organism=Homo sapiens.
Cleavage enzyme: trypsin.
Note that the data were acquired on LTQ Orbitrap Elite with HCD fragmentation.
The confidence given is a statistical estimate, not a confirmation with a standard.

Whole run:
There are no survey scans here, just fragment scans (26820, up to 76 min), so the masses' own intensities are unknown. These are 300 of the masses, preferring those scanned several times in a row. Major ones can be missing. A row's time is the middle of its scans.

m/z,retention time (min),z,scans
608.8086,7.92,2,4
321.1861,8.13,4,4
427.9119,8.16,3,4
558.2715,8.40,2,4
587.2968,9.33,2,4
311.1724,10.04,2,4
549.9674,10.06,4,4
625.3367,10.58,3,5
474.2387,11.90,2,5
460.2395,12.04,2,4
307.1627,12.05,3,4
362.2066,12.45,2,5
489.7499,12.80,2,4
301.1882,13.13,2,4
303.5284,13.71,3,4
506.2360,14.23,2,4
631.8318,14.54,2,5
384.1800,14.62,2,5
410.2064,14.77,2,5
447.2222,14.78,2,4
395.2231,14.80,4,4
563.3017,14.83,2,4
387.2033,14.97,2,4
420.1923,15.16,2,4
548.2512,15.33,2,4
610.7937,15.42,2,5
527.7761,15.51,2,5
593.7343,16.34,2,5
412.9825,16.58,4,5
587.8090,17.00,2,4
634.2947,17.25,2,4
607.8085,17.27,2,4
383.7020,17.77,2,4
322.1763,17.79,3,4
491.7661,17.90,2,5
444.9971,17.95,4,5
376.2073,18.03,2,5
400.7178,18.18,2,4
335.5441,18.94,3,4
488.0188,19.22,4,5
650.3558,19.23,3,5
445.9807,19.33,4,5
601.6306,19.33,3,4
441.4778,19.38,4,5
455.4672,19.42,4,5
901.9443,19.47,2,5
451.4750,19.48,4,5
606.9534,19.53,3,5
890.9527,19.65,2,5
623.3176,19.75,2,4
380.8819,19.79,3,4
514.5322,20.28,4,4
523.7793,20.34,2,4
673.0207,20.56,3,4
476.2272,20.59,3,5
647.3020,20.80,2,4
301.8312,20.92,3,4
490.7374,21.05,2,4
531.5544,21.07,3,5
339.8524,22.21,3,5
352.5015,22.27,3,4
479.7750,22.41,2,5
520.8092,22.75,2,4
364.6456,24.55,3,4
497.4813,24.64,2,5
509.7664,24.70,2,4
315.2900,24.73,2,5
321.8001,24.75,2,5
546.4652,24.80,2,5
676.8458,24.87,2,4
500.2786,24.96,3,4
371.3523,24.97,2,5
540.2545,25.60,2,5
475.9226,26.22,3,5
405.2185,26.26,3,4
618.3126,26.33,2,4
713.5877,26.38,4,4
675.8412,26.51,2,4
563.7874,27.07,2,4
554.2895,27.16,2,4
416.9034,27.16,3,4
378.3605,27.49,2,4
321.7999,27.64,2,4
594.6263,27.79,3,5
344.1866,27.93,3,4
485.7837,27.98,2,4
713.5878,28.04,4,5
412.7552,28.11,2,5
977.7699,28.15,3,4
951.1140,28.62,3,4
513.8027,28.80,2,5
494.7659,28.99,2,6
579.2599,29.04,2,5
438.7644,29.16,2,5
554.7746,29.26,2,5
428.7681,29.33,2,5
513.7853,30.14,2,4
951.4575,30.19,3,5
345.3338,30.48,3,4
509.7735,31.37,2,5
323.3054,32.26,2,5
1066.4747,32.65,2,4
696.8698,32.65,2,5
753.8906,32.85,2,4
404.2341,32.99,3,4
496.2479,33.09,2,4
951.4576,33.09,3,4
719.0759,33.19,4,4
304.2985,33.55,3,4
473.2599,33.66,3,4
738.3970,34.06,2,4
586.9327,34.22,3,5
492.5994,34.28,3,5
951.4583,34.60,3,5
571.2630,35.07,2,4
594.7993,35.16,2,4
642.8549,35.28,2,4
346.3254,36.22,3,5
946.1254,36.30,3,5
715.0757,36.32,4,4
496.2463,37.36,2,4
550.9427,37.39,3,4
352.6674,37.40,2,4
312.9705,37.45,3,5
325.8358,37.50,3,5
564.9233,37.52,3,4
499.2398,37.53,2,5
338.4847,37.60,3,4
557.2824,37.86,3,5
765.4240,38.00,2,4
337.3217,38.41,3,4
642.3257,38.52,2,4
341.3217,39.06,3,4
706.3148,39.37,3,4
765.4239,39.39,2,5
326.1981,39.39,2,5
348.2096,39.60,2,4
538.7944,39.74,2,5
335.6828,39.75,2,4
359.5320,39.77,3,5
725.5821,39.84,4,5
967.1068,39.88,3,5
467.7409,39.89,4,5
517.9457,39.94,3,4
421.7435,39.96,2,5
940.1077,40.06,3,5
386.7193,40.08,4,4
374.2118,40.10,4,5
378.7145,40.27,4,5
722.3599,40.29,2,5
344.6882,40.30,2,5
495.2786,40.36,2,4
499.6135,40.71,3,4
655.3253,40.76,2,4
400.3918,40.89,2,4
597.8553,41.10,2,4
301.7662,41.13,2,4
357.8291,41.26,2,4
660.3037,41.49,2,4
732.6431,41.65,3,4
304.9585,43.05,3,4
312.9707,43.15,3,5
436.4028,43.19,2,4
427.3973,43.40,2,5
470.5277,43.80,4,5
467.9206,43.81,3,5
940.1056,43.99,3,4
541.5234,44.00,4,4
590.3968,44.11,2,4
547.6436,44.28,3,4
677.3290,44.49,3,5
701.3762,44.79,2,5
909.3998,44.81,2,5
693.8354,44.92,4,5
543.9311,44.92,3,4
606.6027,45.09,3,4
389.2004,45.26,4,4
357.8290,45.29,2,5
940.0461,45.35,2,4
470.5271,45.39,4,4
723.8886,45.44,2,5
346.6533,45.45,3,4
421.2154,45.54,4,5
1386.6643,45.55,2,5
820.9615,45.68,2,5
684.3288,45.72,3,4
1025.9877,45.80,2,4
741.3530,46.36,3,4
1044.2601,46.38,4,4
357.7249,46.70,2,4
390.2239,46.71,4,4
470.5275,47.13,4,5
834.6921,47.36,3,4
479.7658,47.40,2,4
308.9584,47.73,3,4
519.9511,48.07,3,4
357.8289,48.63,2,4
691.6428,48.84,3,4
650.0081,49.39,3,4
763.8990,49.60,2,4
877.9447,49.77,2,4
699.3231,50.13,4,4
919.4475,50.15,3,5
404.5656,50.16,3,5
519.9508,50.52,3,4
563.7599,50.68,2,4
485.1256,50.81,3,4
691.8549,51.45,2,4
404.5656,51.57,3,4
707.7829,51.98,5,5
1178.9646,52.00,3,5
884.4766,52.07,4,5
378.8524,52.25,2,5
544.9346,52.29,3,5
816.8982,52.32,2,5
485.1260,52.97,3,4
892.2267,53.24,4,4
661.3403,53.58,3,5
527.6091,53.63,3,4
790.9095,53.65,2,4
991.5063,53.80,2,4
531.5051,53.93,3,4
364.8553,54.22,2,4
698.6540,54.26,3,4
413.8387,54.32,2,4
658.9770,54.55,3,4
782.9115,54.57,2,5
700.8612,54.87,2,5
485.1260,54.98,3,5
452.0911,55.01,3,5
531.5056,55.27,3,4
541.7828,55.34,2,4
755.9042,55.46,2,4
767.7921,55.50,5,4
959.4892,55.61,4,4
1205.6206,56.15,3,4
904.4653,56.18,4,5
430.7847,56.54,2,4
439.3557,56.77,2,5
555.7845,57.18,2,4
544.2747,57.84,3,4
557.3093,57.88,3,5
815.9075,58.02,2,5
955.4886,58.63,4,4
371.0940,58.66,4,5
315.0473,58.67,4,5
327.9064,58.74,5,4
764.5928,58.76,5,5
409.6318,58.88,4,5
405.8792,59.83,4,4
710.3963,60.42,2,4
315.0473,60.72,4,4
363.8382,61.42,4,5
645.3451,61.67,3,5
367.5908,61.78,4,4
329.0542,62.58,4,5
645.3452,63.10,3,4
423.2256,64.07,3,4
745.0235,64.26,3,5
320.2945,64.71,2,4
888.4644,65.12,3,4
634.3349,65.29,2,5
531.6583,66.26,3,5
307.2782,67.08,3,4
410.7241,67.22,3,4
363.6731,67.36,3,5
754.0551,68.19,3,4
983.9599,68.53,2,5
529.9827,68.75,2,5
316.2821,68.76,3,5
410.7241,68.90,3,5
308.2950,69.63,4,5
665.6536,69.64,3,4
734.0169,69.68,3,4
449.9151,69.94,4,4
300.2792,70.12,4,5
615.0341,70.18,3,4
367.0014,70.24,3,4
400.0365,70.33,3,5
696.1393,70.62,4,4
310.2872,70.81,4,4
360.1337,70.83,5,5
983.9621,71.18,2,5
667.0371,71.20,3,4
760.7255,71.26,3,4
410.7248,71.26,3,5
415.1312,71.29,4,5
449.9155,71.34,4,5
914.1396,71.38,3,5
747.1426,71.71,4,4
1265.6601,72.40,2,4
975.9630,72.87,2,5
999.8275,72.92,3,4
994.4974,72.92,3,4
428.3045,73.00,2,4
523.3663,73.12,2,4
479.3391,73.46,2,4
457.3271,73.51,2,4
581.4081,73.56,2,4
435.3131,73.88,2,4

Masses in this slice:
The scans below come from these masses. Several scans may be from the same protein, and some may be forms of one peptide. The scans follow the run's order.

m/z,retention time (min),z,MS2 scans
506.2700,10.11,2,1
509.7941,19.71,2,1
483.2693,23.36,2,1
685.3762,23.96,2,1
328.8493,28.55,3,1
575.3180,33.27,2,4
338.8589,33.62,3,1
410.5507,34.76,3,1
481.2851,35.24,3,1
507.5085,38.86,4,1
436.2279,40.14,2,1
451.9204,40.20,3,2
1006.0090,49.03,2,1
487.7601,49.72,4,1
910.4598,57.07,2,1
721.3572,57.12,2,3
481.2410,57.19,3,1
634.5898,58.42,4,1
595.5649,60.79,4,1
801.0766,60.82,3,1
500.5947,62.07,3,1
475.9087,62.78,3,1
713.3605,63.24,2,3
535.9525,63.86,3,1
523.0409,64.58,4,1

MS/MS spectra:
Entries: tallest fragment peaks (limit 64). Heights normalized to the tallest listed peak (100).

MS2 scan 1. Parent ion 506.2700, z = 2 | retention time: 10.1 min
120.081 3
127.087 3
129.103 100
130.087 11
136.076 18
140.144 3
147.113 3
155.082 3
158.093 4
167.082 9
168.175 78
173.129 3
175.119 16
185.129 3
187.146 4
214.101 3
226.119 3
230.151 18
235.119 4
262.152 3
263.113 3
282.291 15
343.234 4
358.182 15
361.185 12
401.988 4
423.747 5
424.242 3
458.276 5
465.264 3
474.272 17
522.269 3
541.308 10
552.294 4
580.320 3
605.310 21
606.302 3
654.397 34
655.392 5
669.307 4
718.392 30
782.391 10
Hits:
  TKLM(+15.99)LM(+15.99)SR - probable, 90%
Protein: RNA-binding protein FXR1 (FXR1, P51114)
Matched peaks: 158.093 is y1-NH3+, 175.119 is y1+, 230.151 is b2+, 262.152 is y2+, 343.234 is b3+, 458.276 is y4-CH4SO+, 474.272 is prec-CH4SO++, 522.269 is y4+, 605.310 is y5-CH4SO+, 669.307 is y5+, 718.392 is y6-CH4SO+, 782.391 is y6+

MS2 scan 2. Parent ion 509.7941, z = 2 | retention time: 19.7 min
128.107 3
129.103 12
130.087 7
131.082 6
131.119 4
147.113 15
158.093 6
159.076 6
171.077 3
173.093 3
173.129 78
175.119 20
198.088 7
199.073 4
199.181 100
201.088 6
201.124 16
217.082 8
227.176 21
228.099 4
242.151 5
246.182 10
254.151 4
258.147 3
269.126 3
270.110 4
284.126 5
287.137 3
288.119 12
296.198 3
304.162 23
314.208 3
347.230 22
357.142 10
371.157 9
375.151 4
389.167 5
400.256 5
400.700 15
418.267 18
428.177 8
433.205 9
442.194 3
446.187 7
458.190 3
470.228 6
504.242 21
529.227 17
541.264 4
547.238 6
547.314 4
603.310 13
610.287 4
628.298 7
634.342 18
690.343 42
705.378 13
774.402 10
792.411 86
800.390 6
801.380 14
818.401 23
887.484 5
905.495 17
Hits:
  ILSASEATVK - secure, 99%
Protein: RNA-binding protein FXR1 (FXR1, P51114)
Matched peaks: 129.103 is y1-H2O+, 130.087 is y1-NH3+, 131.082 is int. SA-CO, 147.113 is y1+, 159.076 is int. SA, 173.093 is int. AT, 173.129 is int. LS-CO, 199.073 is int. SE-H2O, 199.181 is a2+, 201.088 is int. EA, 201.124 is int. LS, 217.082 is int. SE, 227.176 is b2+, 246.182 is y2+, 270.110 is int. ASE-H2O, 288.119 is int. ASE, 296.198 is b3-H2O+, 314.208 is b3+, 347.230 is y3+, 375.151 is int. SASE, 389.167 is int. SEAT, 400.256 is y4-H2O+, 418.267 is y4+, 547.314 is y5+, 634.342 is y6+, 705.378 is y7+, 774.402 is y8-H2O+, 792.411 is y8+, 887.484 is y9-H2O+, 905.495 is y9+

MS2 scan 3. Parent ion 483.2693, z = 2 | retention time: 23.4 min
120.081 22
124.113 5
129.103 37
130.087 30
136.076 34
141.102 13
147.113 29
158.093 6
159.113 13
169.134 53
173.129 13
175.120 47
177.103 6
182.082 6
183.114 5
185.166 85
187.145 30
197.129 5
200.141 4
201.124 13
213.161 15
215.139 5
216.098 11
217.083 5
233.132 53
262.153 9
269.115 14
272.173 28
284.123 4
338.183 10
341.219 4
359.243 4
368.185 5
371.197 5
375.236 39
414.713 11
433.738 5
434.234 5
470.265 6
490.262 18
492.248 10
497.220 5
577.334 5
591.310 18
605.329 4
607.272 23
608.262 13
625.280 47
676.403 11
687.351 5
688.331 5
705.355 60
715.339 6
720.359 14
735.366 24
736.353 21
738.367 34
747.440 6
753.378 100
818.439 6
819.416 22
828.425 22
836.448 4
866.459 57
Hits:
  VIQEIVDK, carrying a sodium ion in place of a proton (+21.982 Da) at an undetermined site - probable, 90%
Protein: RNA-binding protein FXR1 (FXR1, P51114) (or a close relative)
Matched peaks: 129.103 is y1-H2O+, 130.087 is y1-NH3+, 147.113 is y1+, 185.166 is a2+, 213.161 is b2+, 284.123 is y2+, 341.219 is b3+, 368.185 is y6-H2O++, 371.197 is int. IQE, 433.738 is y7++, 470.265 is b4+, 735.366 is y6-H2O+, 736.353 is y6-NH3+, 753.378 is y6+, 819.416 is b7+, 866.459 is y7+

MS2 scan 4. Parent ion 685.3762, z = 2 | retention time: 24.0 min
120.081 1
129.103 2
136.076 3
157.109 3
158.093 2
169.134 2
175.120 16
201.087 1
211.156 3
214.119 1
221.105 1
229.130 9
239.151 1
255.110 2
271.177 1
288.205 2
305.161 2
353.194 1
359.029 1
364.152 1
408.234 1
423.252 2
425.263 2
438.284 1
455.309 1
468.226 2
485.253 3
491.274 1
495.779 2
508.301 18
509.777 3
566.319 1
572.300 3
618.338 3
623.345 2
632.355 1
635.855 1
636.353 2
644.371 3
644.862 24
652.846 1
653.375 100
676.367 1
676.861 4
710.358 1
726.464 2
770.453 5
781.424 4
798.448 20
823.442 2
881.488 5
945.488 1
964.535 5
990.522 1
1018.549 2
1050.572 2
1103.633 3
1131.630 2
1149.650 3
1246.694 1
Hits:
  RVNILSDM(+15.99)HLR - probable, 90%
Protein: RNA-binding protein FXR1 (FXR1, P51114)
Matched peaks: 157.109 is y1-H2O+, 158.093 is y1-NH3+, 175.120 is y1+, 239.151 is b2-NH3+, 271.177 is y2-NH3+, 288.205 is y2+, 353.194 is b3-NH3+, 408.234 is y3-NH3+, 425.263 is y3+, 508.301 is y4-CH4SO+, 572.300 is y4+, 653.375 is prec-CH4SO++, 676.367 is prec-H2O++, 676.861 is prec-NH3++, 710.358 is y6-CH4SO+, 770.453 is a7+, 781.424 is b7-NH3+, 798.448 is b7+, 823.442 is y7-CH4SO+, 881.488 is b8-CH4SO+, 945.488 is b8+, 1018.549 is b9-CH4SO+, 1050.572 is y9-CH4SO+, 1131.630 is b10-CH4SO+

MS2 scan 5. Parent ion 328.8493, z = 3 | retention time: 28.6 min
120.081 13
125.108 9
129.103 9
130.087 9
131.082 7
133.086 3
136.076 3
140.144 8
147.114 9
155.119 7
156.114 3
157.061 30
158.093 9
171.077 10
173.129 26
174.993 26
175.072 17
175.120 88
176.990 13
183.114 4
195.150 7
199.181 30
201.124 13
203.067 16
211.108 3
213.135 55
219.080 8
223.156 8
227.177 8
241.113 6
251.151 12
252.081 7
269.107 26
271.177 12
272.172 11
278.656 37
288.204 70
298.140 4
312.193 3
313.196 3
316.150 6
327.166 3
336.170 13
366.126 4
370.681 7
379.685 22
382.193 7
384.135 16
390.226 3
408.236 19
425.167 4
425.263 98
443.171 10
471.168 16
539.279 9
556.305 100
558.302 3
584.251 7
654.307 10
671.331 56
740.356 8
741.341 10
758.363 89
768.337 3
Compared with scan 4, the neutral mass is about 385.21 Da lighter. Recurring here: that scan's y1+, y2+ and y3+.
Hits:
  ILSDMHLR - secure, 99%
Protein: RNA-binding protein FXR1 (FXR1, P51114)
Matched peaks: 158.093 is y1-NH3+, 173.129 is int. LS-CO, 175.072 is int. SD-CO, 175.120 is y1+, 183.114 is int. LS-H2O, 199.181 is a2+, 201.124 is int. LS, 203.067 is int. SD, 213.135 is y3++, 223.156 is int. HL-CO, 227.177 is b2+, 241.113 is int. MH-CO, 251.151 is int. HL, 269.107 is int. MH, 271.177 is y2-NH3+, 278.656 is y4++, 288.204 is y2+, 298.140 is int. LSD-H2O, 316.150 is int. LSD, 327.166 is y5-H2O++, 336.170 is y5++, 370.681 is y6-H2O++, 379.685 is y6++, 382.193 is int. MHL, 384.135 is int. DMH, 408.236 is y3-NH3+, 425.263 is y3+, 471.168 is int. SDMH, 539.279 is y4-NH3+, 556.305 is y4+, 654.307 is y5-NH3+, 671.331 is y5+, 740.356 is y6-H2O+, 741.341 is y6-NH3+, 758.363 is y6+

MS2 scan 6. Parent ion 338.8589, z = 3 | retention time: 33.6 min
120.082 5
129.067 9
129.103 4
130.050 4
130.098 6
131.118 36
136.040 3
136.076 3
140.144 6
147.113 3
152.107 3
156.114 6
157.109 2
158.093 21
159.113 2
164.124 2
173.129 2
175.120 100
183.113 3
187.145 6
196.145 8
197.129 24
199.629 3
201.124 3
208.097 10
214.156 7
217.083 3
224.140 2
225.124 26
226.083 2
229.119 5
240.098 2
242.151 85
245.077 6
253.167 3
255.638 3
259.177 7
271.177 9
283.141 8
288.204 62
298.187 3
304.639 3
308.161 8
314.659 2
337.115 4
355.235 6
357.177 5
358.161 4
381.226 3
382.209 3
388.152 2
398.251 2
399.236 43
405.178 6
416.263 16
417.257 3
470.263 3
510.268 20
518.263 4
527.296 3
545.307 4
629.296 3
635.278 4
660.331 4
Hits:
  LQIDEQLR - secure, 99%
Protein: RNA-binding protein FXR1 (FXR1, P51114) (or a close relative)
Matched peaks: 157.109 is y1-H2O+, 158.093 is y1-NH3+, 175.120 is y1+, 201.124 is int. ID-CO, 214.156 is a2+, 217.083 is int. DE-CO, 224.140 is b2-H2O+, 225.124 is b2-NH3+, 229.119 is int. ID, 242.151 is b2+, 245.077 is int. DE, 271.177 is y2-NH3+, 288.204 is y2+, 355.235 is b3+, 357.177 is int. QID, 358.161 is int. IDE, 398.251 is y3-H2O+, 399.236 is y3-NH3+, 416.263 is y3+, 470.263 is b4+, 527.296 is y4-H2O+, 545.307 is y4+, 660.331 is y5+

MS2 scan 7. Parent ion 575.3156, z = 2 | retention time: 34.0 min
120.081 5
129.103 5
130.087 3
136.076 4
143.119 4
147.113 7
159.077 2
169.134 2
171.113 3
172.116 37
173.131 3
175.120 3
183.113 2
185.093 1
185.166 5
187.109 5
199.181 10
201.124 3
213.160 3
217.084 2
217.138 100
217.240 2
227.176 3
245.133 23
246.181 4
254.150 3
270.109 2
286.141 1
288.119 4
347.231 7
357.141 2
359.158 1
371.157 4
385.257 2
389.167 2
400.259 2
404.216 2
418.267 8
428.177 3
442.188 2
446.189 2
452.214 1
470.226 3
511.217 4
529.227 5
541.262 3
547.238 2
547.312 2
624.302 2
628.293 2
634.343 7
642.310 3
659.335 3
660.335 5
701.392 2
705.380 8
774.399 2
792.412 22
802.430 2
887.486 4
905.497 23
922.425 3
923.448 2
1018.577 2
Compared with scan 2, this peptide measures about 131.04 Da heavier. The peaks in common include that scan's y2+, y3+, y4+, y5+, y6+, y7+, y8+ and y9+.
Hits:
  MILSASEATVK - secure, 99%
Protein: RNA-binding protein FXR1 (FXR1, P51114)
Matched peaks: 129.103 is y1-H2O+, 130.087 is y1-NH3+, 147.113 is y1+, 159.077 is int. SA, 183.113 is int. LS-H2O, 199.181 is int. IL-CO, 201.124 is int. LS, 217.084 is int. SE, 217.138 is a2+, 227.176 is int. IL, 245.133 is b2+, 246.181 is y2+, 270.109 is int. ASE-H2O, 288.119 is int. ASE, 347.231 is y3+, 359.158 is int. ASEA, 389.167 is int. SEAT, 400.259 is y4-H2O+, 418.267 is y4+, 547.312 is y5+, 634.343 is y6+, 705.380 is y7+, 774.399 is y8-H2O+, 792.412 is y8+, 887.486 is y9-H2O+, 905.497 is y9+, 1018.577 is y10+

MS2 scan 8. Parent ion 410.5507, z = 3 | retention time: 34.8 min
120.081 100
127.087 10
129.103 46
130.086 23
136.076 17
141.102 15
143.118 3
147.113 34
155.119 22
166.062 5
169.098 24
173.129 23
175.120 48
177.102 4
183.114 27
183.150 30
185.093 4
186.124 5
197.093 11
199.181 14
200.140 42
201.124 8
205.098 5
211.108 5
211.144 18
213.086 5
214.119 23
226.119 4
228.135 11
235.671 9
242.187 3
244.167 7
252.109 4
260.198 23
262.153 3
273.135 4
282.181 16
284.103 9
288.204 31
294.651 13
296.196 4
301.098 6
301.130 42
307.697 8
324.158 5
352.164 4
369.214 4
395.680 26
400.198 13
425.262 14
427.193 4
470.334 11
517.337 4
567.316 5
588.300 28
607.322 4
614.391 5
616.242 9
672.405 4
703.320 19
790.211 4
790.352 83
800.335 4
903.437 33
Against scan 5, the neutral mass is about 245.10 Da heavier. Recurring here: scan 5's y1+, y2+ and y3+.
Hits:
  VNILSDM(+31.99)HLR - probable, 90%
Protein: RNA-binding protein FXR1 (FXR1, P51114)
Matched peaks: 175.120 is y1+, 186.124 is a2+, 197.093 is b2-NH3+, 214.119 is b2+, 288.204 is y2+, 294.651 is y4++, 352.164 is y5++, 395.680 is y6++, 425.262 is y3+, 703.320 is y5+, 790.352 is y6+, 903.437 is y7+

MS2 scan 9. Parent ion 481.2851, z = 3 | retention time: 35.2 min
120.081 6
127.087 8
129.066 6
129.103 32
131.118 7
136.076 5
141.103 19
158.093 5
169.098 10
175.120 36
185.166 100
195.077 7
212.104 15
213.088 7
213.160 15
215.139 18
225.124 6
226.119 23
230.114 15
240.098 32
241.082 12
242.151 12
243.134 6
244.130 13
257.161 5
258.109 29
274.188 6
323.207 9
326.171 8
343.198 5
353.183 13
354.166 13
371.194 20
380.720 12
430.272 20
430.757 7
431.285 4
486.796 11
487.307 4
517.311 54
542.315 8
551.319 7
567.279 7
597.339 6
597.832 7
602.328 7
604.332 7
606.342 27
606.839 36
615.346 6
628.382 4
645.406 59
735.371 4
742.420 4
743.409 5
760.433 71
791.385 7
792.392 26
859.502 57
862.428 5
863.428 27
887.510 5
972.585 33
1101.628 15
Hits:
  VIQEIVDKSGVVR - secure, 99%
Protein: RNA-binding protein FXR1 (FXR1, P51114) (or a close relative)
Matched peaks: 158.093 is y1-NH3+, 175.120 is y1+, 185.166 is a2+, 213.160 is b2+, 215.139 is int. EI-CO, 225.124 is int. EI-H2O, 230.114 is int. QE-CO, 240.098 is int. QE-H2O, 242.151 is int. IQ, 243.134 is int. EI, 244.130 is int. DK, 257.161 is y2-NH3+, 258.109 is int. QE, 274.188 is y2+, 323.207 is y6++, 343.198 is int. VDK, 353.183 is int. IQE-H2O, 371.194 is int. IQE, 380.720 is y7++, 486.796 is y9++, 517.311 is y5+, 542.315 is y10-H2O++, 551.319 is y10++, 606.342 is y11-H2O++, 606.839 is y11-NH3++, 615.346 is y11++, 628.382 is y6-NH3+, 645.406 is y6+, 742.420 is y7-H2O+, 743.409 is y7-NH3+, 760.433 is y7+, 859.502 is y8+, 972.585 is y9+, 1101.628 is y10+

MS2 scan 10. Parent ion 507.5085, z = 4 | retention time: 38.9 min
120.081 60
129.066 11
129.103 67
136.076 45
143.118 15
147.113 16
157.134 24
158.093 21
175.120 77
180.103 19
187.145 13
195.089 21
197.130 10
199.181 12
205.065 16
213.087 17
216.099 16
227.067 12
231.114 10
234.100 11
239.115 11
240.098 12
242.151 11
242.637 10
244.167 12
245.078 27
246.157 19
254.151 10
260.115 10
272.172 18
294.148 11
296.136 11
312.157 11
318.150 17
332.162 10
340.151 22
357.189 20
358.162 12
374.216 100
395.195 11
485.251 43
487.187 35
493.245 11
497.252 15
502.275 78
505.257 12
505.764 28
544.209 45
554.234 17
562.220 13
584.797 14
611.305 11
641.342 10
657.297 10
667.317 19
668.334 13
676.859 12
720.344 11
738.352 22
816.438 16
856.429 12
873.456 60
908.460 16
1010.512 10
Hits:
  EDLM(+15.99)GLAIGTHGSNIQQAR - secure, 99%
Protein: RNA-binding protein FXR1 (FXR1, P51114)
Matched peaks: 158.093 is y1-NH3+, 175.120 is y1+, 195.089 is int. HG, 205.065 is int. M(+15.99)G, 227.067 is b2-H2O+, 239.115 is int. TH, 242.151 is int. IQ, 245.078 is b2+, 246.157 is y2+, 296.136 is int. GTH, 318.150 is int. LM(+15.99)G, 340.151 is b3-H2O+, 357.189 is y3-NH3+, 358.162 is b3+, 374.216 is y3+, 485.251 is y4-NH3+, 487.187 is b4-H2O+, 497.252 is y9-NH3++, 502.275 is y4+, 505.764 is y9++, 544.209 is b5-H2O+, 562.220 is b5+, 584.797 is y11++, 611.305 is b6-CH4SO+, 641.342 is y12++, 657.297 is b6-H2O+, 676.859 is y13++, 816.438 is y7+, 856.429 is y8-NH3+, 873.456 is y8+, 1010.512 is y9+

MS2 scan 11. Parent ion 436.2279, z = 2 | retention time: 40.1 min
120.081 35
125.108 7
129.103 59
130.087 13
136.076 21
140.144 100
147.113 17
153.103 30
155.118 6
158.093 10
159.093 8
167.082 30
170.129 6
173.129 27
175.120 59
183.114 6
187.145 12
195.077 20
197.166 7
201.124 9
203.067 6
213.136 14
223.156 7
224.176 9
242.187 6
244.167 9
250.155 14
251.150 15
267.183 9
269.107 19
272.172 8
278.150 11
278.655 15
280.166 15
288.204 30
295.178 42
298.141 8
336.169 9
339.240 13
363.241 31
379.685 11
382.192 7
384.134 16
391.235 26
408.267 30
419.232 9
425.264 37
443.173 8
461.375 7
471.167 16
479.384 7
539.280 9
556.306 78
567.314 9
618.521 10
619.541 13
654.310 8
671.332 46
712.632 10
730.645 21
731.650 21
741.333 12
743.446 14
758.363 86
Compared with scan 5, this peptide measures about 113.08 Da lighter. Recurring here: scan 5's y2+, y3+, y4+, y4++, y5+, y5++, y6+ and y6++.
Hits:
  LSDMHLR - secure, 99%
Protein: RNA-binding protein FXR1 (FXR1, P51114)
Matched peaks: 158.093 is y1-NH3+, 173.129 is a2+, 175.120 is y1+, 183.114 is b2-H2O+, 201.124 is b2+, 278.655 is y4++, 288.204 is y2+, 298.141 is b3-H2O+, 336.169 is y5++, 379.685 is y6++, 382.192 is int. MHL, 384.134 is int. DMH, 425.264 is y3+, 471.167 is int. SDMH, 539.280 is y4-NH3+, 556.306 is y4+, 654.310 is y5-NH3+, 671.332 is y5+, 741.333 is y6-NH3+, 758.363 is y6+

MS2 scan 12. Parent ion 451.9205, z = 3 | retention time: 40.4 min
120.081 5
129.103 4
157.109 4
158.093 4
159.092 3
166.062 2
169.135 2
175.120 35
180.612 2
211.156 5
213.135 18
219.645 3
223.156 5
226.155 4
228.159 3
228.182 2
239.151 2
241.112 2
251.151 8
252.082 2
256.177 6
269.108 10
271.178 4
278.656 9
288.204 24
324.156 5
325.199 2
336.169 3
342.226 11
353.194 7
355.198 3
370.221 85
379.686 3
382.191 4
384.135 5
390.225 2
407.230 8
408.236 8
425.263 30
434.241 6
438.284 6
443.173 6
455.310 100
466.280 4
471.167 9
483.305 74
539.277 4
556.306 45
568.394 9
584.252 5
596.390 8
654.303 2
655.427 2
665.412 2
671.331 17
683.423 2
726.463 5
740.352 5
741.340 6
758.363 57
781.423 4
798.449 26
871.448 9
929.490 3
Relative to scan 4, the neutral mass is about 16.00 Da lighter. Recurring here: scan 4's b7+, y1+, y2+ and y3+. Shifted by that mass: scan 4's b8+ to 929.490, y4+ to 556.306.
Hits:
  RVNILSDMHLR - secure, 99%
Protein: RNA-binding protein FXR1 (FXR1, P51114)
Matched peaks: 157.109 is y1-H2O+, 158.093 is y1-NH3+, 175.120 is y1+, 213.135 is y3++, 223.156 is int. HL-CO, 228.182 is a2+, 239.151 is b2-NH3+, 241.112 is int. MH-CO, 251.151 is int. HL, 256.177 is b2+, 269.108 is int. MH, 271.178 is y2-NH3+, 278.656 is y4++, 288.204 is y2+, 336.169 is y5++, 342.226 is a3+, 353.194 is b3-NH3+, 370.221 is b3+, 379.686 is y6++, 382.191 is int. MHL, 384.135 is int. DMH, 408.236 is y3-NH3+, 425.263 is y3+, 455.310 is a4+, 466.280 is b4-NH3+, 471.167 is int. SDMH, 483.305 is b4+, 539.277 is y4-NH3+, 556.306 is y4+, 568.394 is a5+, 596.390 is b5+, 654.303 is y5-NH3+, 655.427 is a6+, 665.412 is b6-H2O+, 671.331 is y5+, 683.423 is b6+, 740.352 is y6-H2O+, 741.340 is y6-NH3+, 758.363 is y6+, 781.423 is b7-NH3+, 798.449 is b7+, 871.448 is y7+, 929.490 is b8+

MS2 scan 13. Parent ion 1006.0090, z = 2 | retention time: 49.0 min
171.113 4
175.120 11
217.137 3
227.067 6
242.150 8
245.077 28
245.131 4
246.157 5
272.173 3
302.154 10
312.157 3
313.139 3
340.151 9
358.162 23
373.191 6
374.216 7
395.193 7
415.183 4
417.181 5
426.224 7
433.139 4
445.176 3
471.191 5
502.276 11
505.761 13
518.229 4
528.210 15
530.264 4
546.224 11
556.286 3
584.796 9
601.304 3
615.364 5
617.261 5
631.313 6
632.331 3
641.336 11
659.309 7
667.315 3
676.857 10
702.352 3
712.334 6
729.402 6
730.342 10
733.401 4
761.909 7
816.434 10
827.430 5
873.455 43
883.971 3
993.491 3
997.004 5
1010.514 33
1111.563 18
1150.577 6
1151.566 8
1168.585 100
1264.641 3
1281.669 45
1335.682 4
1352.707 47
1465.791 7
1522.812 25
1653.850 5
Compared with scan 10, the neutral mass is about 16.00 Da lighter. Shared peaks include that scan's y4+, y7+, y8+, y9+, y9++, y11++, y12++ and y13++. Shifted by that mass: scan 10's b5+ to 546.224.
Hits:
  EDLMGLAIGTHGSNIQQAR - secure, 99%
Protein: RNA-binding protein FXR1 (FXR1, P51114)
Matched peaks: 171.113 is int. GL, 175.120 is y1+, 217.137 is int. LM-CO, 227.067 is b2-H2O+, 242.150 is int. IQ, 245.077 is b2+, 245.131 is int. LM, 246.157 is y2+, 302.154 is int. LMG, 340.151 is b3-H2O+, 358.162 is b3+, 373.191 is int. MGLA, 374.216 is y3+, 417.181 is int. DLMG, 471.191 is b4-H2O+, 502.276 is y4+, 505.761 is y9++, 518.229 is a5+, 528.210 is b5-H2O+, 546.224 is b5+, 556.286 is y10++, 584.796 is y11++, 615.364 is y5+, 631.313 is a6+, 632.331 is y12-H2O++, 641.336 is y12++, 659.309 is b6+, 676.857 is y13++, 702.352 is a7+, 712.334 is b7-H2O+, 729.402 is y6+, 730.342 is b7+, 733.401 is y14++, 761.909 is y15++, 816.434 is y7+, 827.430 is y16++, 873.455 is y8+, 883.971 is y17++, 993.491 is y9-NH3+, 997.004 is prec-H2O++, 1010.514 is y9+, 1111.563 is y10+, 1150.577 is y11-H2O+, 1151.566 is y11-NH3+, 1168.585 is y11+, 1264.641 is y12-NH3+, 1281.669 is y12+, 1335.682 is y13-NH3+, 1352.707 is y13+, 1465.791 is y14+, 1522.812 is y15+, 1653.850 is y16+

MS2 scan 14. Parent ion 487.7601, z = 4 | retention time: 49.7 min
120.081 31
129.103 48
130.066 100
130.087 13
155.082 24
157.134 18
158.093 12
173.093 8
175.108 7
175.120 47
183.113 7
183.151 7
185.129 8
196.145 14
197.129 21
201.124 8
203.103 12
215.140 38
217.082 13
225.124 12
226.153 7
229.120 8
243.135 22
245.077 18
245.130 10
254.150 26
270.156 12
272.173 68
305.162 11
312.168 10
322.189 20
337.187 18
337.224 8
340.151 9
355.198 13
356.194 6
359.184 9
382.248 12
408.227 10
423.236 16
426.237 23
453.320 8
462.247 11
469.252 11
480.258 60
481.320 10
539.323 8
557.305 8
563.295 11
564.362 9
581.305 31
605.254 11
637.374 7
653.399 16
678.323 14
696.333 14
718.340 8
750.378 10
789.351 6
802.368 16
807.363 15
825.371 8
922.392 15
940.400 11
Hits:
  KVPGVTAIELDEDTGTFR - secure, 99%
Protein: RNA-binding protein FXR1 (FXR1, P51114)
Matched peaks: 120.081 is immonium F, 158.093 is y1-NH3+, 175.120 is y1+, 183.113 is b4-NH3++, 254.150 is int. VPG, 305.162 is y2-NH3+, 322.189 is y2+, 355.198 is int. PGVT, 382.248 is b4+, 423.236 is y3+, 426.237 is int. PGVTA, 453.320 is a5+, 462.247 is y4-H2O+, 480.258 is y4+, 481.320 is b5+, 539.323 is int. PGVTAI, 563.295 is y5-H2O+, 581.305 is y5+, 653.399 is b7+, 678.323 is y6-H2O+, 696.333 is y6+, 807.363 is y7-H2O+, 825.371 is y7+, 922.392 is y8-H2O+, 940.400 is y8+

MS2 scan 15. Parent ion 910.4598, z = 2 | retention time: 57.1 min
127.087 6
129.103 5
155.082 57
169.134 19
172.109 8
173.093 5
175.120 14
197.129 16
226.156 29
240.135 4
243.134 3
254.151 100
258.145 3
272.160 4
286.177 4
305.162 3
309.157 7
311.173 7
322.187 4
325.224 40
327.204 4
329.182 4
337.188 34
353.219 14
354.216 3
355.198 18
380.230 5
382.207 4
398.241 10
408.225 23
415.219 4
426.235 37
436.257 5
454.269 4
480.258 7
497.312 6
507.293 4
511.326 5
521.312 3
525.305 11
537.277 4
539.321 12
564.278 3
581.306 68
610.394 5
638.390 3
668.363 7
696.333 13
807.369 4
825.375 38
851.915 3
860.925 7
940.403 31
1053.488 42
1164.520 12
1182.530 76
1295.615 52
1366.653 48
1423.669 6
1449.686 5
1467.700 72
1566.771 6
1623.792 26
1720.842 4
Relative to scan 14, the neutral mass is about 128.11 Da lighter. The peaks in common include that scan's y1+, y2+, y4+, y5+, y6+, y7+ and y8+. Moved by the same mass: scan 14's b5+ to 353.219 (b4+ here), b7+ to 525.305 (b6+ here).
Hits:
  VPGVTAIELDEDTGTFR - secure, 99%
Protein: RNA-binding protein FXR1 (FXR1, P51114)
Matched peaks: 127.087 is int. PG-CO, 155.082 is int. PG, 169.134 is a2+, 173.093 is int. TA, 175.120 is y1+, 197.129 is b2+, 226.156 is a3+, 240.135 is int. GVT-H2O, 243.134 is int. IE, 254.151 is b3+, 258.145 is int. GVT, 272.160 is int. VTA, 286.177 is int. TAI, 305.162 is y2-NH3+, 322.187 is y2+, 325.224 is a4+, 329.182 is int. GVTA, 353.219 is b4+, 355.198 is int. PGVT, 415.219 is int. TAIE, 426.235 is int. PGVTA, 436.257 is b5-H2O+, 454.269 is b5+, 480.258 is y4+, 497.312 is a6+, 507.293 is b6-H2O+, 525.305 is b6+, 539.321 is int. PGVTAI, 564.278 is y5-NH3+, 581.306 is y5+, 610.394 is a7+, 638.390 is b7+, 696.333 is y6+, 807.369 is y7-H2O+, 825.375 is y7+, 851.915 is y16-H2O++, 860.925 is y16++, 940.403 is y8+, 1053.488 is y9+, 1164.520 is y10-H2O+, 1182.530 is y10+, 1295.615 is y11+, 1366.653 is y12+, 1449.686 is y13-H2O+, 1467.700 is y13+, 1566.771 is y14+, 1623.792 is y15+, 1720.842 is y16+

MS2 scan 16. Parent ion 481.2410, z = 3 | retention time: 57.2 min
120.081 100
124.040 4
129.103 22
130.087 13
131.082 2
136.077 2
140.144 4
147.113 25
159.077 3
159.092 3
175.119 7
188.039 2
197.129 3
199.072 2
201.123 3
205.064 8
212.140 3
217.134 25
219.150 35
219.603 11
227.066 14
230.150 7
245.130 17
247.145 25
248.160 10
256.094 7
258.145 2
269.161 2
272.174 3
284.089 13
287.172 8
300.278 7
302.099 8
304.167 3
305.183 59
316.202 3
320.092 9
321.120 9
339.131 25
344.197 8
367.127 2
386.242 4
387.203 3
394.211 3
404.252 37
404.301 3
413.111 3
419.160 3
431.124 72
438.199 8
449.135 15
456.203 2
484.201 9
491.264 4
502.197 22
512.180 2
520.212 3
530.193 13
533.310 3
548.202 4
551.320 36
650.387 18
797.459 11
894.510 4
Hits:
  EDGM(+15.99)VPFVFVGTK - secure, 99%
Protein: RNA-binding protein FXR1 (FXR1, P51114)
Matched peaks: 120.081 is immonium F, 129.103 is y1-H2O+, 130.087 is y1-NH3+, 131.082 is int. GT-CO, 147.113 is y1+, 159.077 is int. GT, 197.129 is int. VP, 205.064 is int. GM(+15.99), 217.134 is int. PF-CO, 219.150 is int. FV-CO, 227.066 is b2-H2O+, 230.150 is y2-H2O+, 245.130 is int. PF, 247.145 is int. FV, 248.160 is y2+, 258.145 is int. VGT, 284.089 is b3-H2O+, 287.172 is y3-H2O+, 302.099 is b3+, 304.167 is int. FVG, 305.183 is y3+, 320.092 is int. DGM(+15.99), 344.197 is int. VPF, 386.242 is y4-H2O+, 394.211 is int. FVF, 404.252 is y4+, 419.160 is int. DGM(+15.99)V, 431.124 is b4-H2O+, 449.135 is b4+, 491.264 is int. PFVF, 520.212 is a5+, 530.193 is b5-H2O+, 533.310 is y5-H2O+, 548.202 is b5+, 551.320 is y5+, 650.387 is y6+, 797.459 is y7+, 894.510 is y8+

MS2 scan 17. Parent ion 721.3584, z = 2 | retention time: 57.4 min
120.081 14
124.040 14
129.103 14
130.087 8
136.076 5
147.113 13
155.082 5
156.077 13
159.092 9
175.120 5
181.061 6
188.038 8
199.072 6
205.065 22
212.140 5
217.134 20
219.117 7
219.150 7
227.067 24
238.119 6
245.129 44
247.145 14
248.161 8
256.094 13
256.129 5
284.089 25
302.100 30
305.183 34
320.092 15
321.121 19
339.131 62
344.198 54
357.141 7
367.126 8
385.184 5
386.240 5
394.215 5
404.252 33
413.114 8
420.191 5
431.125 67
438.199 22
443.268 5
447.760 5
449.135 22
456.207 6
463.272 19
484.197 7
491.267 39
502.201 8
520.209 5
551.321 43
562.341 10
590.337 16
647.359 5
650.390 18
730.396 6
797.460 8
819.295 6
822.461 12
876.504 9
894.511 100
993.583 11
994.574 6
The same neutral mass as scan 16, in a different charge state and at about the same time. Shared peaks include scan 16's y1+, y2+, y3+, y4+, y5+, y6+, y7+ and y8+.
Hits:
  EDGM(+15.99)VPFVFVGTK - secure, 99%
Protein: RNA-binding protein FXR1 (FXR1, P51114)
Matched peaks: 120.081 is immonium F, 129.103 is y1-H2O+, 130.087 is y1-NH3+, 147.113 is y1+, 205.065 is int. GM(+15.99), 217.134 is int. PF-CO, 219.150 is int. FV-CO, 227.067 is b2-H2O+, 245.129 is int. PF, 247.145 is int. FV, 248.161 is y2+, 284.089 is b3-H2O+, 302.100 is b3+, 305.183 is y3+, 320.092 is int. DGM(+15.99), 344.198 is int. VPF, 386.240 is y4-H2O+, 394.215 is int. FVF, 404.252 is y4+, 431.125 is b4-H2O+, 443.268 is int. VPFV, 447.760 is y8++, 449.135 is b4+, 491.267 is int. PFVF, 551.321 is y5+, 590.337 is int. PFVFV, 647.359 is int. PFVFVG, 650.390 is y6+, 797.460 is y7+, 876.504 is y8-H2O+, 894.511 is y8+, 993.583 is y9+

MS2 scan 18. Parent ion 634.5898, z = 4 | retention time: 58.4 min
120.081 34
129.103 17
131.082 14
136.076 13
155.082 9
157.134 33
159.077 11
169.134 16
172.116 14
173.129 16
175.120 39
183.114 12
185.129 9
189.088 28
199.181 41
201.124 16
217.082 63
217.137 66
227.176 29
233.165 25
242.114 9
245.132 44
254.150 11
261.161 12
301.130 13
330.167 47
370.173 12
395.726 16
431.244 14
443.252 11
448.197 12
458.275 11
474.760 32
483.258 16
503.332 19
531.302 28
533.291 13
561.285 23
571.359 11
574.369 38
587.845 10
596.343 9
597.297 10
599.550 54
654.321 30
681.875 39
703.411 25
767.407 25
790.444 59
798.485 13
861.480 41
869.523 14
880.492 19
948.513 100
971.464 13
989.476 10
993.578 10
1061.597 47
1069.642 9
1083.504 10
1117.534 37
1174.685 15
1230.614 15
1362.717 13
Hits:
  IFYHPETTQLMILSASEATVKR - secure, 99%
Protein: RNA-binding protein FXR1 (FXR1, P51114)
Matched peaks: 120.081 is immonium F, 131.082 is int. SA-CO, 136.076 is immonium Y, 159.077 is int. SA, 173.129 is int. LS-CO, 175.120 is y1+, 183.114 is int. LS-H2O, 199.181 is int. IL-CO, 201.124 is int. LS, 217.137 is int. LM-CO, 227.176 is int. IL, 233.165 is a2+, 245.132 is int. LM, 261.161 is b2+, 301.130 is int. YH, 395.726 is y7++, 431.244 is y8++, 448.197 is int. FYH, 474.760 is y9++, 503.332 is y4+, 531.302 is y10++, 533.291 is a4+, 561.285 is b4+, 574.369 is y5+, 587.845 is y11++, 703.411 is y6+, 790.444 is y7+, 861.480 is y8+, 948.513 is y9+, 971.464 is b8-H2O+, 989.476 is b8+, 1061.597 is y10+, 1117.534 is b9+, 1174.685 is y11+, 1230.614 is b10+
Probably mixed in: SELLVPGSQLILGPHESK/3 at m/z 635.36, with 217.082 is b2+, 330.167 is b3+, 443.252 is b4+, 597.297 is y5+, 654.321 is y6+, 767.407 is y7+, 880.492 is y8+, 993.578 is y9+

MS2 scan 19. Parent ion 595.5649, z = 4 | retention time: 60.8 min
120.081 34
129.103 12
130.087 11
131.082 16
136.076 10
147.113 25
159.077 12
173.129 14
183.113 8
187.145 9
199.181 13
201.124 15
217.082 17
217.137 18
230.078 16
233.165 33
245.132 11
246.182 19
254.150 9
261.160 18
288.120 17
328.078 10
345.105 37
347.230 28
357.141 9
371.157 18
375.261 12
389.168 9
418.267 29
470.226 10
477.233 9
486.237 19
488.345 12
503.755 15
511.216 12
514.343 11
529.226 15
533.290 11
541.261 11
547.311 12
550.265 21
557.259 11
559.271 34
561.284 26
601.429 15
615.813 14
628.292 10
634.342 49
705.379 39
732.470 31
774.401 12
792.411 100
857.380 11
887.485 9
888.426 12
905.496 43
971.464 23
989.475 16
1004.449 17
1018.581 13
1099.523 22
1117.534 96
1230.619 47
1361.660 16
Relative to scan 18, this peptide measures about 156.10 Da lighter. Shared peaks include scan 18's b2+, b4+, b8+, b9+ and b10+. Shifted by that mass: scan 18's y4+ to 347.230 (y3+ here), y5+ to 418.267 (y4+ here), y6+ to 547.311 (y5+ here), y7+ to 634.342 (y6+ here), y8+ to 705.379 (y7+ here).
Hits:
  IFYHPETTQLMILSASEATVK - secure, 99%
Protein: RNA-binding protein FXR1 (FXR1, P51114)
Matched peaks: 120.081 is immonium F, 129.103 is y1-H2O+, 130.087 is y1-NH3+, 131.082 is int. SA-CO, 136.076 is immonium Y, 147.113 is y1+, 159.077 is int. SA, 201.124 is y4-NH3++, 217.082 is int. SE, 217.137 is int. LM-CO, 233.165 is a2+, 245.132 is int. LM, 246.182 is y2+, 261.160 is b2+, 288.120 is int. ASE, 347.230 is y3+, 389.168 is int. SEAT, 418.267 is y4+, 486.237 is b8-H2O++, 533.290 is a4+, 547.311 is y5+, 550.265 is b9-H2O++, 557.259 is int. PETTQ, 559.271 is b9++, 561.284 is b4+, 615.813 is b10++, 634.342 is y6+, 705.379 is y7+, 774.401 is y8-H2O+, 792.411 is y8+, 887.485 is y9-H2O+, 888.426 is b7+, 905.496 is y9+, 971.464 is b8-H2O+, 989.475 is b8+, 1018.581 is y10+, 1099.523 is b9-H2O+, 1117.534 is b9+, 1230.619 is b10+, 1361.660 is b11+

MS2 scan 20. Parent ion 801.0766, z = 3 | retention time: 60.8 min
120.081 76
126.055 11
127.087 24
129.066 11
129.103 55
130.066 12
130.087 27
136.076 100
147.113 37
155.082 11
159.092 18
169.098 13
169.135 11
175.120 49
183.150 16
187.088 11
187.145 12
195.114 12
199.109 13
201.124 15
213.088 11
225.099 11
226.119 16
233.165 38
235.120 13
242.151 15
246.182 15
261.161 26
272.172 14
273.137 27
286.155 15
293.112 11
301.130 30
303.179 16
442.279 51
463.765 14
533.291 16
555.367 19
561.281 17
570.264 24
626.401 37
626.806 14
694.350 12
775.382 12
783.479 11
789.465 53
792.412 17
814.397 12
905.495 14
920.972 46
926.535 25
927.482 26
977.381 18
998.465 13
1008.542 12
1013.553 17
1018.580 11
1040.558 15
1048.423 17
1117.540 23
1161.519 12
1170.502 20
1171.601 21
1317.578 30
Hits:
  IFYHPETTQLMILSASEATVK, carrying a sodium ion in place of a proton (+21.982 Da) at an undetermined site - uncertain, 40%
Protein: RNA-binding protein FXR1 (FXR1, P51114), if the peptide is right
Matched peaks: 120.081 is immonium F, 129.103 is y1-H2O+, 130.087 is y1-NH3+, 136.076 is immonium Y, 147.113 is y1+, 201.124 is y4-NH3++, 233.165 is a2+, 246.182 is y2+, 261.161 is b2+, 533.291 is a4+, 561.281 is b4+, 570.264 is b9++, 626.806 is b10++, 775.382 is y8-NH3+, 792.412 is y8+, 905.495 is y9+, 920.972 is y17++, 1018.580 is y10+

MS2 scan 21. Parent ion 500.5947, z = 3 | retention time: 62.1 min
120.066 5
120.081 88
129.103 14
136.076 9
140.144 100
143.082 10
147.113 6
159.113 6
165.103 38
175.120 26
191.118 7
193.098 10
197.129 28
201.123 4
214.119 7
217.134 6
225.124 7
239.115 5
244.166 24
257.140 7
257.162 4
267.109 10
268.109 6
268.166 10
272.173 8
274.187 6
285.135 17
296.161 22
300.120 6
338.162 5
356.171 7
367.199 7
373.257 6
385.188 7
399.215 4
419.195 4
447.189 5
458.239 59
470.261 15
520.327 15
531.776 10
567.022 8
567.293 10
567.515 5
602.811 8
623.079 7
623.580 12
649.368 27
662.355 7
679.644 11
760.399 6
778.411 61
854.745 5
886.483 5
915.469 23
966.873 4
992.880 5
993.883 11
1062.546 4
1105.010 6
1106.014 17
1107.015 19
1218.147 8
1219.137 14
Hits:
  (-17.03)-QLAAAFHEEFVVR - secure, 99%
Protein: RNA-binding protein FXR1 (FXR1, P51114)
Matched peaks: 120.081 is immonium F, 143.082 is int. AA, 175.120 is y1+, 197.129 is a2+, 214.119 is int. AAA, 225.124 is b2+, 239.115 is int. HE-CO, 257.140 is int. FH-CO, 257.162 is y2-NH3+, 267.109 is int. HE, 268.166 is a3+, 274.187 is y2+, 285.135 is int. FH, 296.161 is b3+, 356.171 is int. AFH, 367.199 is b4+, 373.257 is y3+, 458.239 is y7++, 520.327 is y4+, 531.776 is y8++, 567.293 is y9++, 602.811 is y10++, 649.368 is y5+, 760.399 is y6-H2O+, 778.411 is y6+, 915.469 is y7+, 1062.546 is y8+

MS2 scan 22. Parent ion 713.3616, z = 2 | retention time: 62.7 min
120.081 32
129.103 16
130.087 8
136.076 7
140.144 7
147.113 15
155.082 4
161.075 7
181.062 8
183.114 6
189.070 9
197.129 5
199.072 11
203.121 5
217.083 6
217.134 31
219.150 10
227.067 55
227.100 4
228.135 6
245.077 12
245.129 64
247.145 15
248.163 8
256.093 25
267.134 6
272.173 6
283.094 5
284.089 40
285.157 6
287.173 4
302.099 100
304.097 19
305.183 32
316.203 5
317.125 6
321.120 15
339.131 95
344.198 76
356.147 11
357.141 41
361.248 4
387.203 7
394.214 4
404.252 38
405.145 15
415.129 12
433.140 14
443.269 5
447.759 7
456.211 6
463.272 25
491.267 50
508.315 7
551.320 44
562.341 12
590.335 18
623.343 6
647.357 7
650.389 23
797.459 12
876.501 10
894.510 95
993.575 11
Compared with scan 16, the neutral mass is about 15.99 Da lighter. Shared peaks include that scan's y1+, y2+, y3+, y4+, y5+, y6+, y7+ and y8+. Moved by the same mass: scan 16's b4+ to 433.140.
Hits:
  EDGMVPFVFVGTK - secure, 99%
Protein: RNA-binding protein FXR1 (FXR1, P51114)
Matched peaks: 120.081 is immonium F, 129.103 is y1-H2O+, 130.087 is y1-NH3+, 147.113 is y1+, 161.075 is int. GM-CO, 189.070 is int. GM, 197.129 is int. VP, 217.083 is a2+, 217.134 is int. PF-CO, 219.150 is int. FV-CO, 227.067 is b2-H2O+, 245.077 is b2+, 245.129 is int. PF, 247.145 is int. FV, 248.163 is y2+, 284.089 is b3-H2O+, 287.173 is y3-H2O+, 302.099 is b3+, 304.097 is int. DGM, 305.183 is y3+, 344.198 is int. VPF, 394.214 is int. FVF, 404.252 is y4+, 405.145 is a4+, 415.129 is b4-H2O+, 433.140 is b4+, 443.269 is int. VPFV, 447.759 is y8++, 491.267 is int. PFVF, 551.320 is y5+, 590.335 is int. PFVFV, 647.357 is int. PFVFVG, 650.389 is y6+, 797.459 is y7+, 876.501 is y8-H2O+, 894.510 is y8+, 993.575 is y9+

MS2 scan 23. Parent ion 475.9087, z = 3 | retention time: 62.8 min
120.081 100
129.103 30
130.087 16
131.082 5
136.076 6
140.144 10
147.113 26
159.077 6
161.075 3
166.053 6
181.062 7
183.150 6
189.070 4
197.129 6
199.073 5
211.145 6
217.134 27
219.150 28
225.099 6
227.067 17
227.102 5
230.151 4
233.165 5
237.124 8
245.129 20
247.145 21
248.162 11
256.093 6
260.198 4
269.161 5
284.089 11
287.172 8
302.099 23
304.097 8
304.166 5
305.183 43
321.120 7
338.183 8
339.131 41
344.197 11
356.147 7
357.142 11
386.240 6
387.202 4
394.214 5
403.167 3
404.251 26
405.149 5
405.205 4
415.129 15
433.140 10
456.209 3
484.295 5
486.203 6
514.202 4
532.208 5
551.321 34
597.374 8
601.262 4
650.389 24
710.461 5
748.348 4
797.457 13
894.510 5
Same neutral mass as scan 22, in a different charge state and at about the same time. Recurring here: that scan's y1+, y2+, y3+, y4+, y5+, y6+, y7+ and y8+.
Hits:
  EDGMVPFVFVGTK - secure, 99%
Protein: RNA-binding protein FXR1 (FXR1, P51114)
Matched peaks: 120.081 is immonium F, 129.103 is y1-H2O+, 130.087 is y1-NH3+, 131.082 is int. GT-CO, 147.113 is y1+, 159.077 is int. GT, 161.075 is int. GM-CO, 189.070 is int. GM, 197.129 is int. VP, 217.134 is int. PF-CO, 219.150 is int. FV-CO, 227.067 is b2-H2O+, 230.151 is y2-H2O+, 245.129 is int. PF, 247.145 is int. FV, 248.162 is y2+, 284.089 is b3-H2O+, 287.172 is y3-H2O+, 302.099 is b3+, 304.097 is int. DGM, 304.166 is int. FVG, 305.183 is y3+, 344.197 is int. VPF, 386.240 is y4-H2O+, 394.214 is int. FVF, 403.167 is int. DGMV, 404.251 is y4+, 415.129 is b4-H2O+, 433.140 is b4+, 514.202 is b5-H2O+, 532.208 is b5+, 551.321 is y5+, 650.389 is y6+, 797.457 is y7+, 894.510 is y8+

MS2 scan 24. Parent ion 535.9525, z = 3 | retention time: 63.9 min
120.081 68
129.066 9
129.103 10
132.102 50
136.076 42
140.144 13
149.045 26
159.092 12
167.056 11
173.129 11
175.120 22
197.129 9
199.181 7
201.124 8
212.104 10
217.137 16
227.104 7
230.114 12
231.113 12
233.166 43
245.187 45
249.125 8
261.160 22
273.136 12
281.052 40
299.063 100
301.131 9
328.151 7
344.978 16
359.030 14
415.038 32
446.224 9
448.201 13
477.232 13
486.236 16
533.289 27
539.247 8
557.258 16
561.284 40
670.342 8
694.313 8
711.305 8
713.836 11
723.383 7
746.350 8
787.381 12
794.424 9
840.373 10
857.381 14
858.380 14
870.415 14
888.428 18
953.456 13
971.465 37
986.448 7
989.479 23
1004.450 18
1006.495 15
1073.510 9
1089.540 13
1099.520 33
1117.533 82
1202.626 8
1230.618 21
Compared with scan 19, the neutral mass is about 773.39 Da lighter. The peaks in common include that scan's b2+, b4+, b7+, b8+, b9+ and b10+. Moved by the same mass: that scan's y9+ to 132.102 (y1+ here), y10+ to 245.187 (y2+ here).
Hits:
  IFYHPETTQLMIL - secure, 99%
Protein: RNA-binding protein FXR1 (FXR1, P51114)
Matched peaks: 120.081 is immonium F, 132.102 is y1+, 136.076 is immonium Y, 212.104 is int. TQ-H2O, 227.104 is int. PE, 230.114 is int. TQ, 233.166 is a2+, 245.187 is y2+, 261.160 is b2+, 273.136 is int. YH-CO, 301.131 is int. YH, 328.151 is int. PET, 448.201 is int. FYH, 486.236 is b8-H2O++, 533.289 is a4+, 557.258 is int. PETTQ, 561.284 is b4+, 670.342 is int. PETTQL, 787.381 is b6+, 870.415 is b7-H2O+, 888.428 is b7+, 971.465 is b8-H2O+, 989.479 is b8+, 1089.540 is a9+, 1099.520 is b9-H2O+, 1117.533 is b9+, 1202.626 is a10+, 1230.618 is b10+

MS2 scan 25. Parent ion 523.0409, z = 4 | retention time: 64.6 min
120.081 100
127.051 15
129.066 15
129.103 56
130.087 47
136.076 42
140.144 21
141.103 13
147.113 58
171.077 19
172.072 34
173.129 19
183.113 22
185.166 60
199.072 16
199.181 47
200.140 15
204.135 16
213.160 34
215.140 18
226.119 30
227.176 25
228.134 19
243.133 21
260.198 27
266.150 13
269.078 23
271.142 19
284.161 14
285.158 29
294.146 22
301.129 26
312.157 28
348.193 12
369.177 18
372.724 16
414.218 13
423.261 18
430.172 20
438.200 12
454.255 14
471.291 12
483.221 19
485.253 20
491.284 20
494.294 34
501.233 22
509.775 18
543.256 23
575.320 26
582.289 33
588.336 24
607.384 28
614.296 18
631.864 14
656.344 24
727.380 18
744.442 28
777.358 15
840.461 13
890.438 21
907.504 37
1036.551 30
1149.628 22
Hits:
  ESIGNVQVLLEYHIAYLK - secure, 99%
Protein: RNA-binding protein FXR1 (FXR1, P51114)
Matched peaks: 129.103 is y1-H2O+, 130.087 is y1-NH3+, 136.076 is immonium Y, 147.113 is y1+, 199.072 is b2-H2O+, 260.198 is y2+, 271.142 is int. GNV, 285.158 is int. IGN, 312.157 is b3-H2O+, 348.193 is int. IAY, 369.177 is b4-H2O+, 372.724 is y6++, 414.218 is int. YHI, 423.261 is y3+, 430.172 is int. EYH, 454.255 is y7++, 483.221 is b5-H2O+, 485.253 is int. YHIA, 494.294 is y4+, 501.233 is b5+, 509.775 is y8-H2O++, 543.256 is int. LEYH, 575.320 is y9++, 582.289 is b6-H2O+, 607.384 is y5+, 631.864 is y10++, 744.442 is y6+, 907.504 is y7+, 1036.551 is y8+, 1149.628 is y9+

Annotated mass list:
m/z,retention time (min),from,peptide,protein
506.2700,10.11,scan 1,TKLM(+15.99)LM(+15.99)SR,FXR1
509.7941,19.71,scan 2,ILSASEATVK,FXR1
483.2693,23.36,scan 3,"VIQEIVDK, carrying a sodium ion in place of a proton (+21.982 Da) at an undetermined site",FXR1 (or a close relative)
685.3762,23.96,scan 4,RVNILSDM(+15.99)HLR,FXR1
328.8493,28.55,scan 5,ILSDMHLR,FXR1
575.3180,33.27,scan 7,MILSASEATVK,FXR1
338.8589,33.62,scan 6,LQIDEQLR,FXR1 (or a close relative)
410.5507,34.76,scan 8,VNILSDM(+31.99)HLR,FXR1
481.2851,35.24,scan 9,VIQEIVDKSGVVR,FXR1 (or a close relative)
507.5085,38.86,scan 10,EDLM(+15.99)GLAIGTHGSNIQQAR,FXR1
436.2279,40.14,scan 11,LSDMHLR,FXR1
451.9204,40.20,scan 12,RVNILSDMHLR,FXR1
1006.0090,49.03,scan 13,EDLMGLAIGTHGSNIQQAR,FXR1
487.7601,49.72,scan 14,KVPGVTAIELDEDTGTFR,FXR1
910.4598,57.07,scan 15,VPGVTAIELDEDTGTFR,FXR1
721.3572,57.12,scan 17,EDGM(+15.99)VPFVFVGTK,FXR1
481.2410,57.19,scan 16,EDGM(+15.99)VPFVFVGTK,FXR1
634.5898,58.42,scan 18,IFYHPETTQLMILSASEATVKR,FXR1
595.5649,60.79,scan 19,IFYHPETTQLMILSASEATVK,FXR1
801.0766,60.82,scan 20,IFYHPETTQLMILSASEATVK with a sodium ion in place of a proton (+21.982 Da) (unlocalised) (only a guess),"FXR1, if the peptide is right"
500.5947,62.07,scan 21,(-17.03)-QLAAAFHEEFVVR,FXR1
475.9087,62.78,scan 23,EDGMVPFVFVGTK,FXR1
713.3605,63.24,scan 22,EDGMVPFVFVGTK,FXR1
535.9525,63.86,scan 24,IFYHPETTQLMIL,FXR1
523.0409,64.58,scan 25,ESIGNVQVLLEYHIAYLK,FXR1

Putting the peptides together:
- Scans 1, 2, 3, 4, 5, 6, 7, 8, 9, 10, 11, 12, 13, 14, 15, 16, 17, 18, 19, 21, 22, 23, 24 and 25: 19 peptides of RNA-binding protein FXR1 (FXR1, P51114). These scans cover residues 159-190, 194-201, 214-263, 303-315, 329-359 and 369-376 of its 621 residues. 3 of the peptides could also come from a close relative. Scan 20 may belong here too.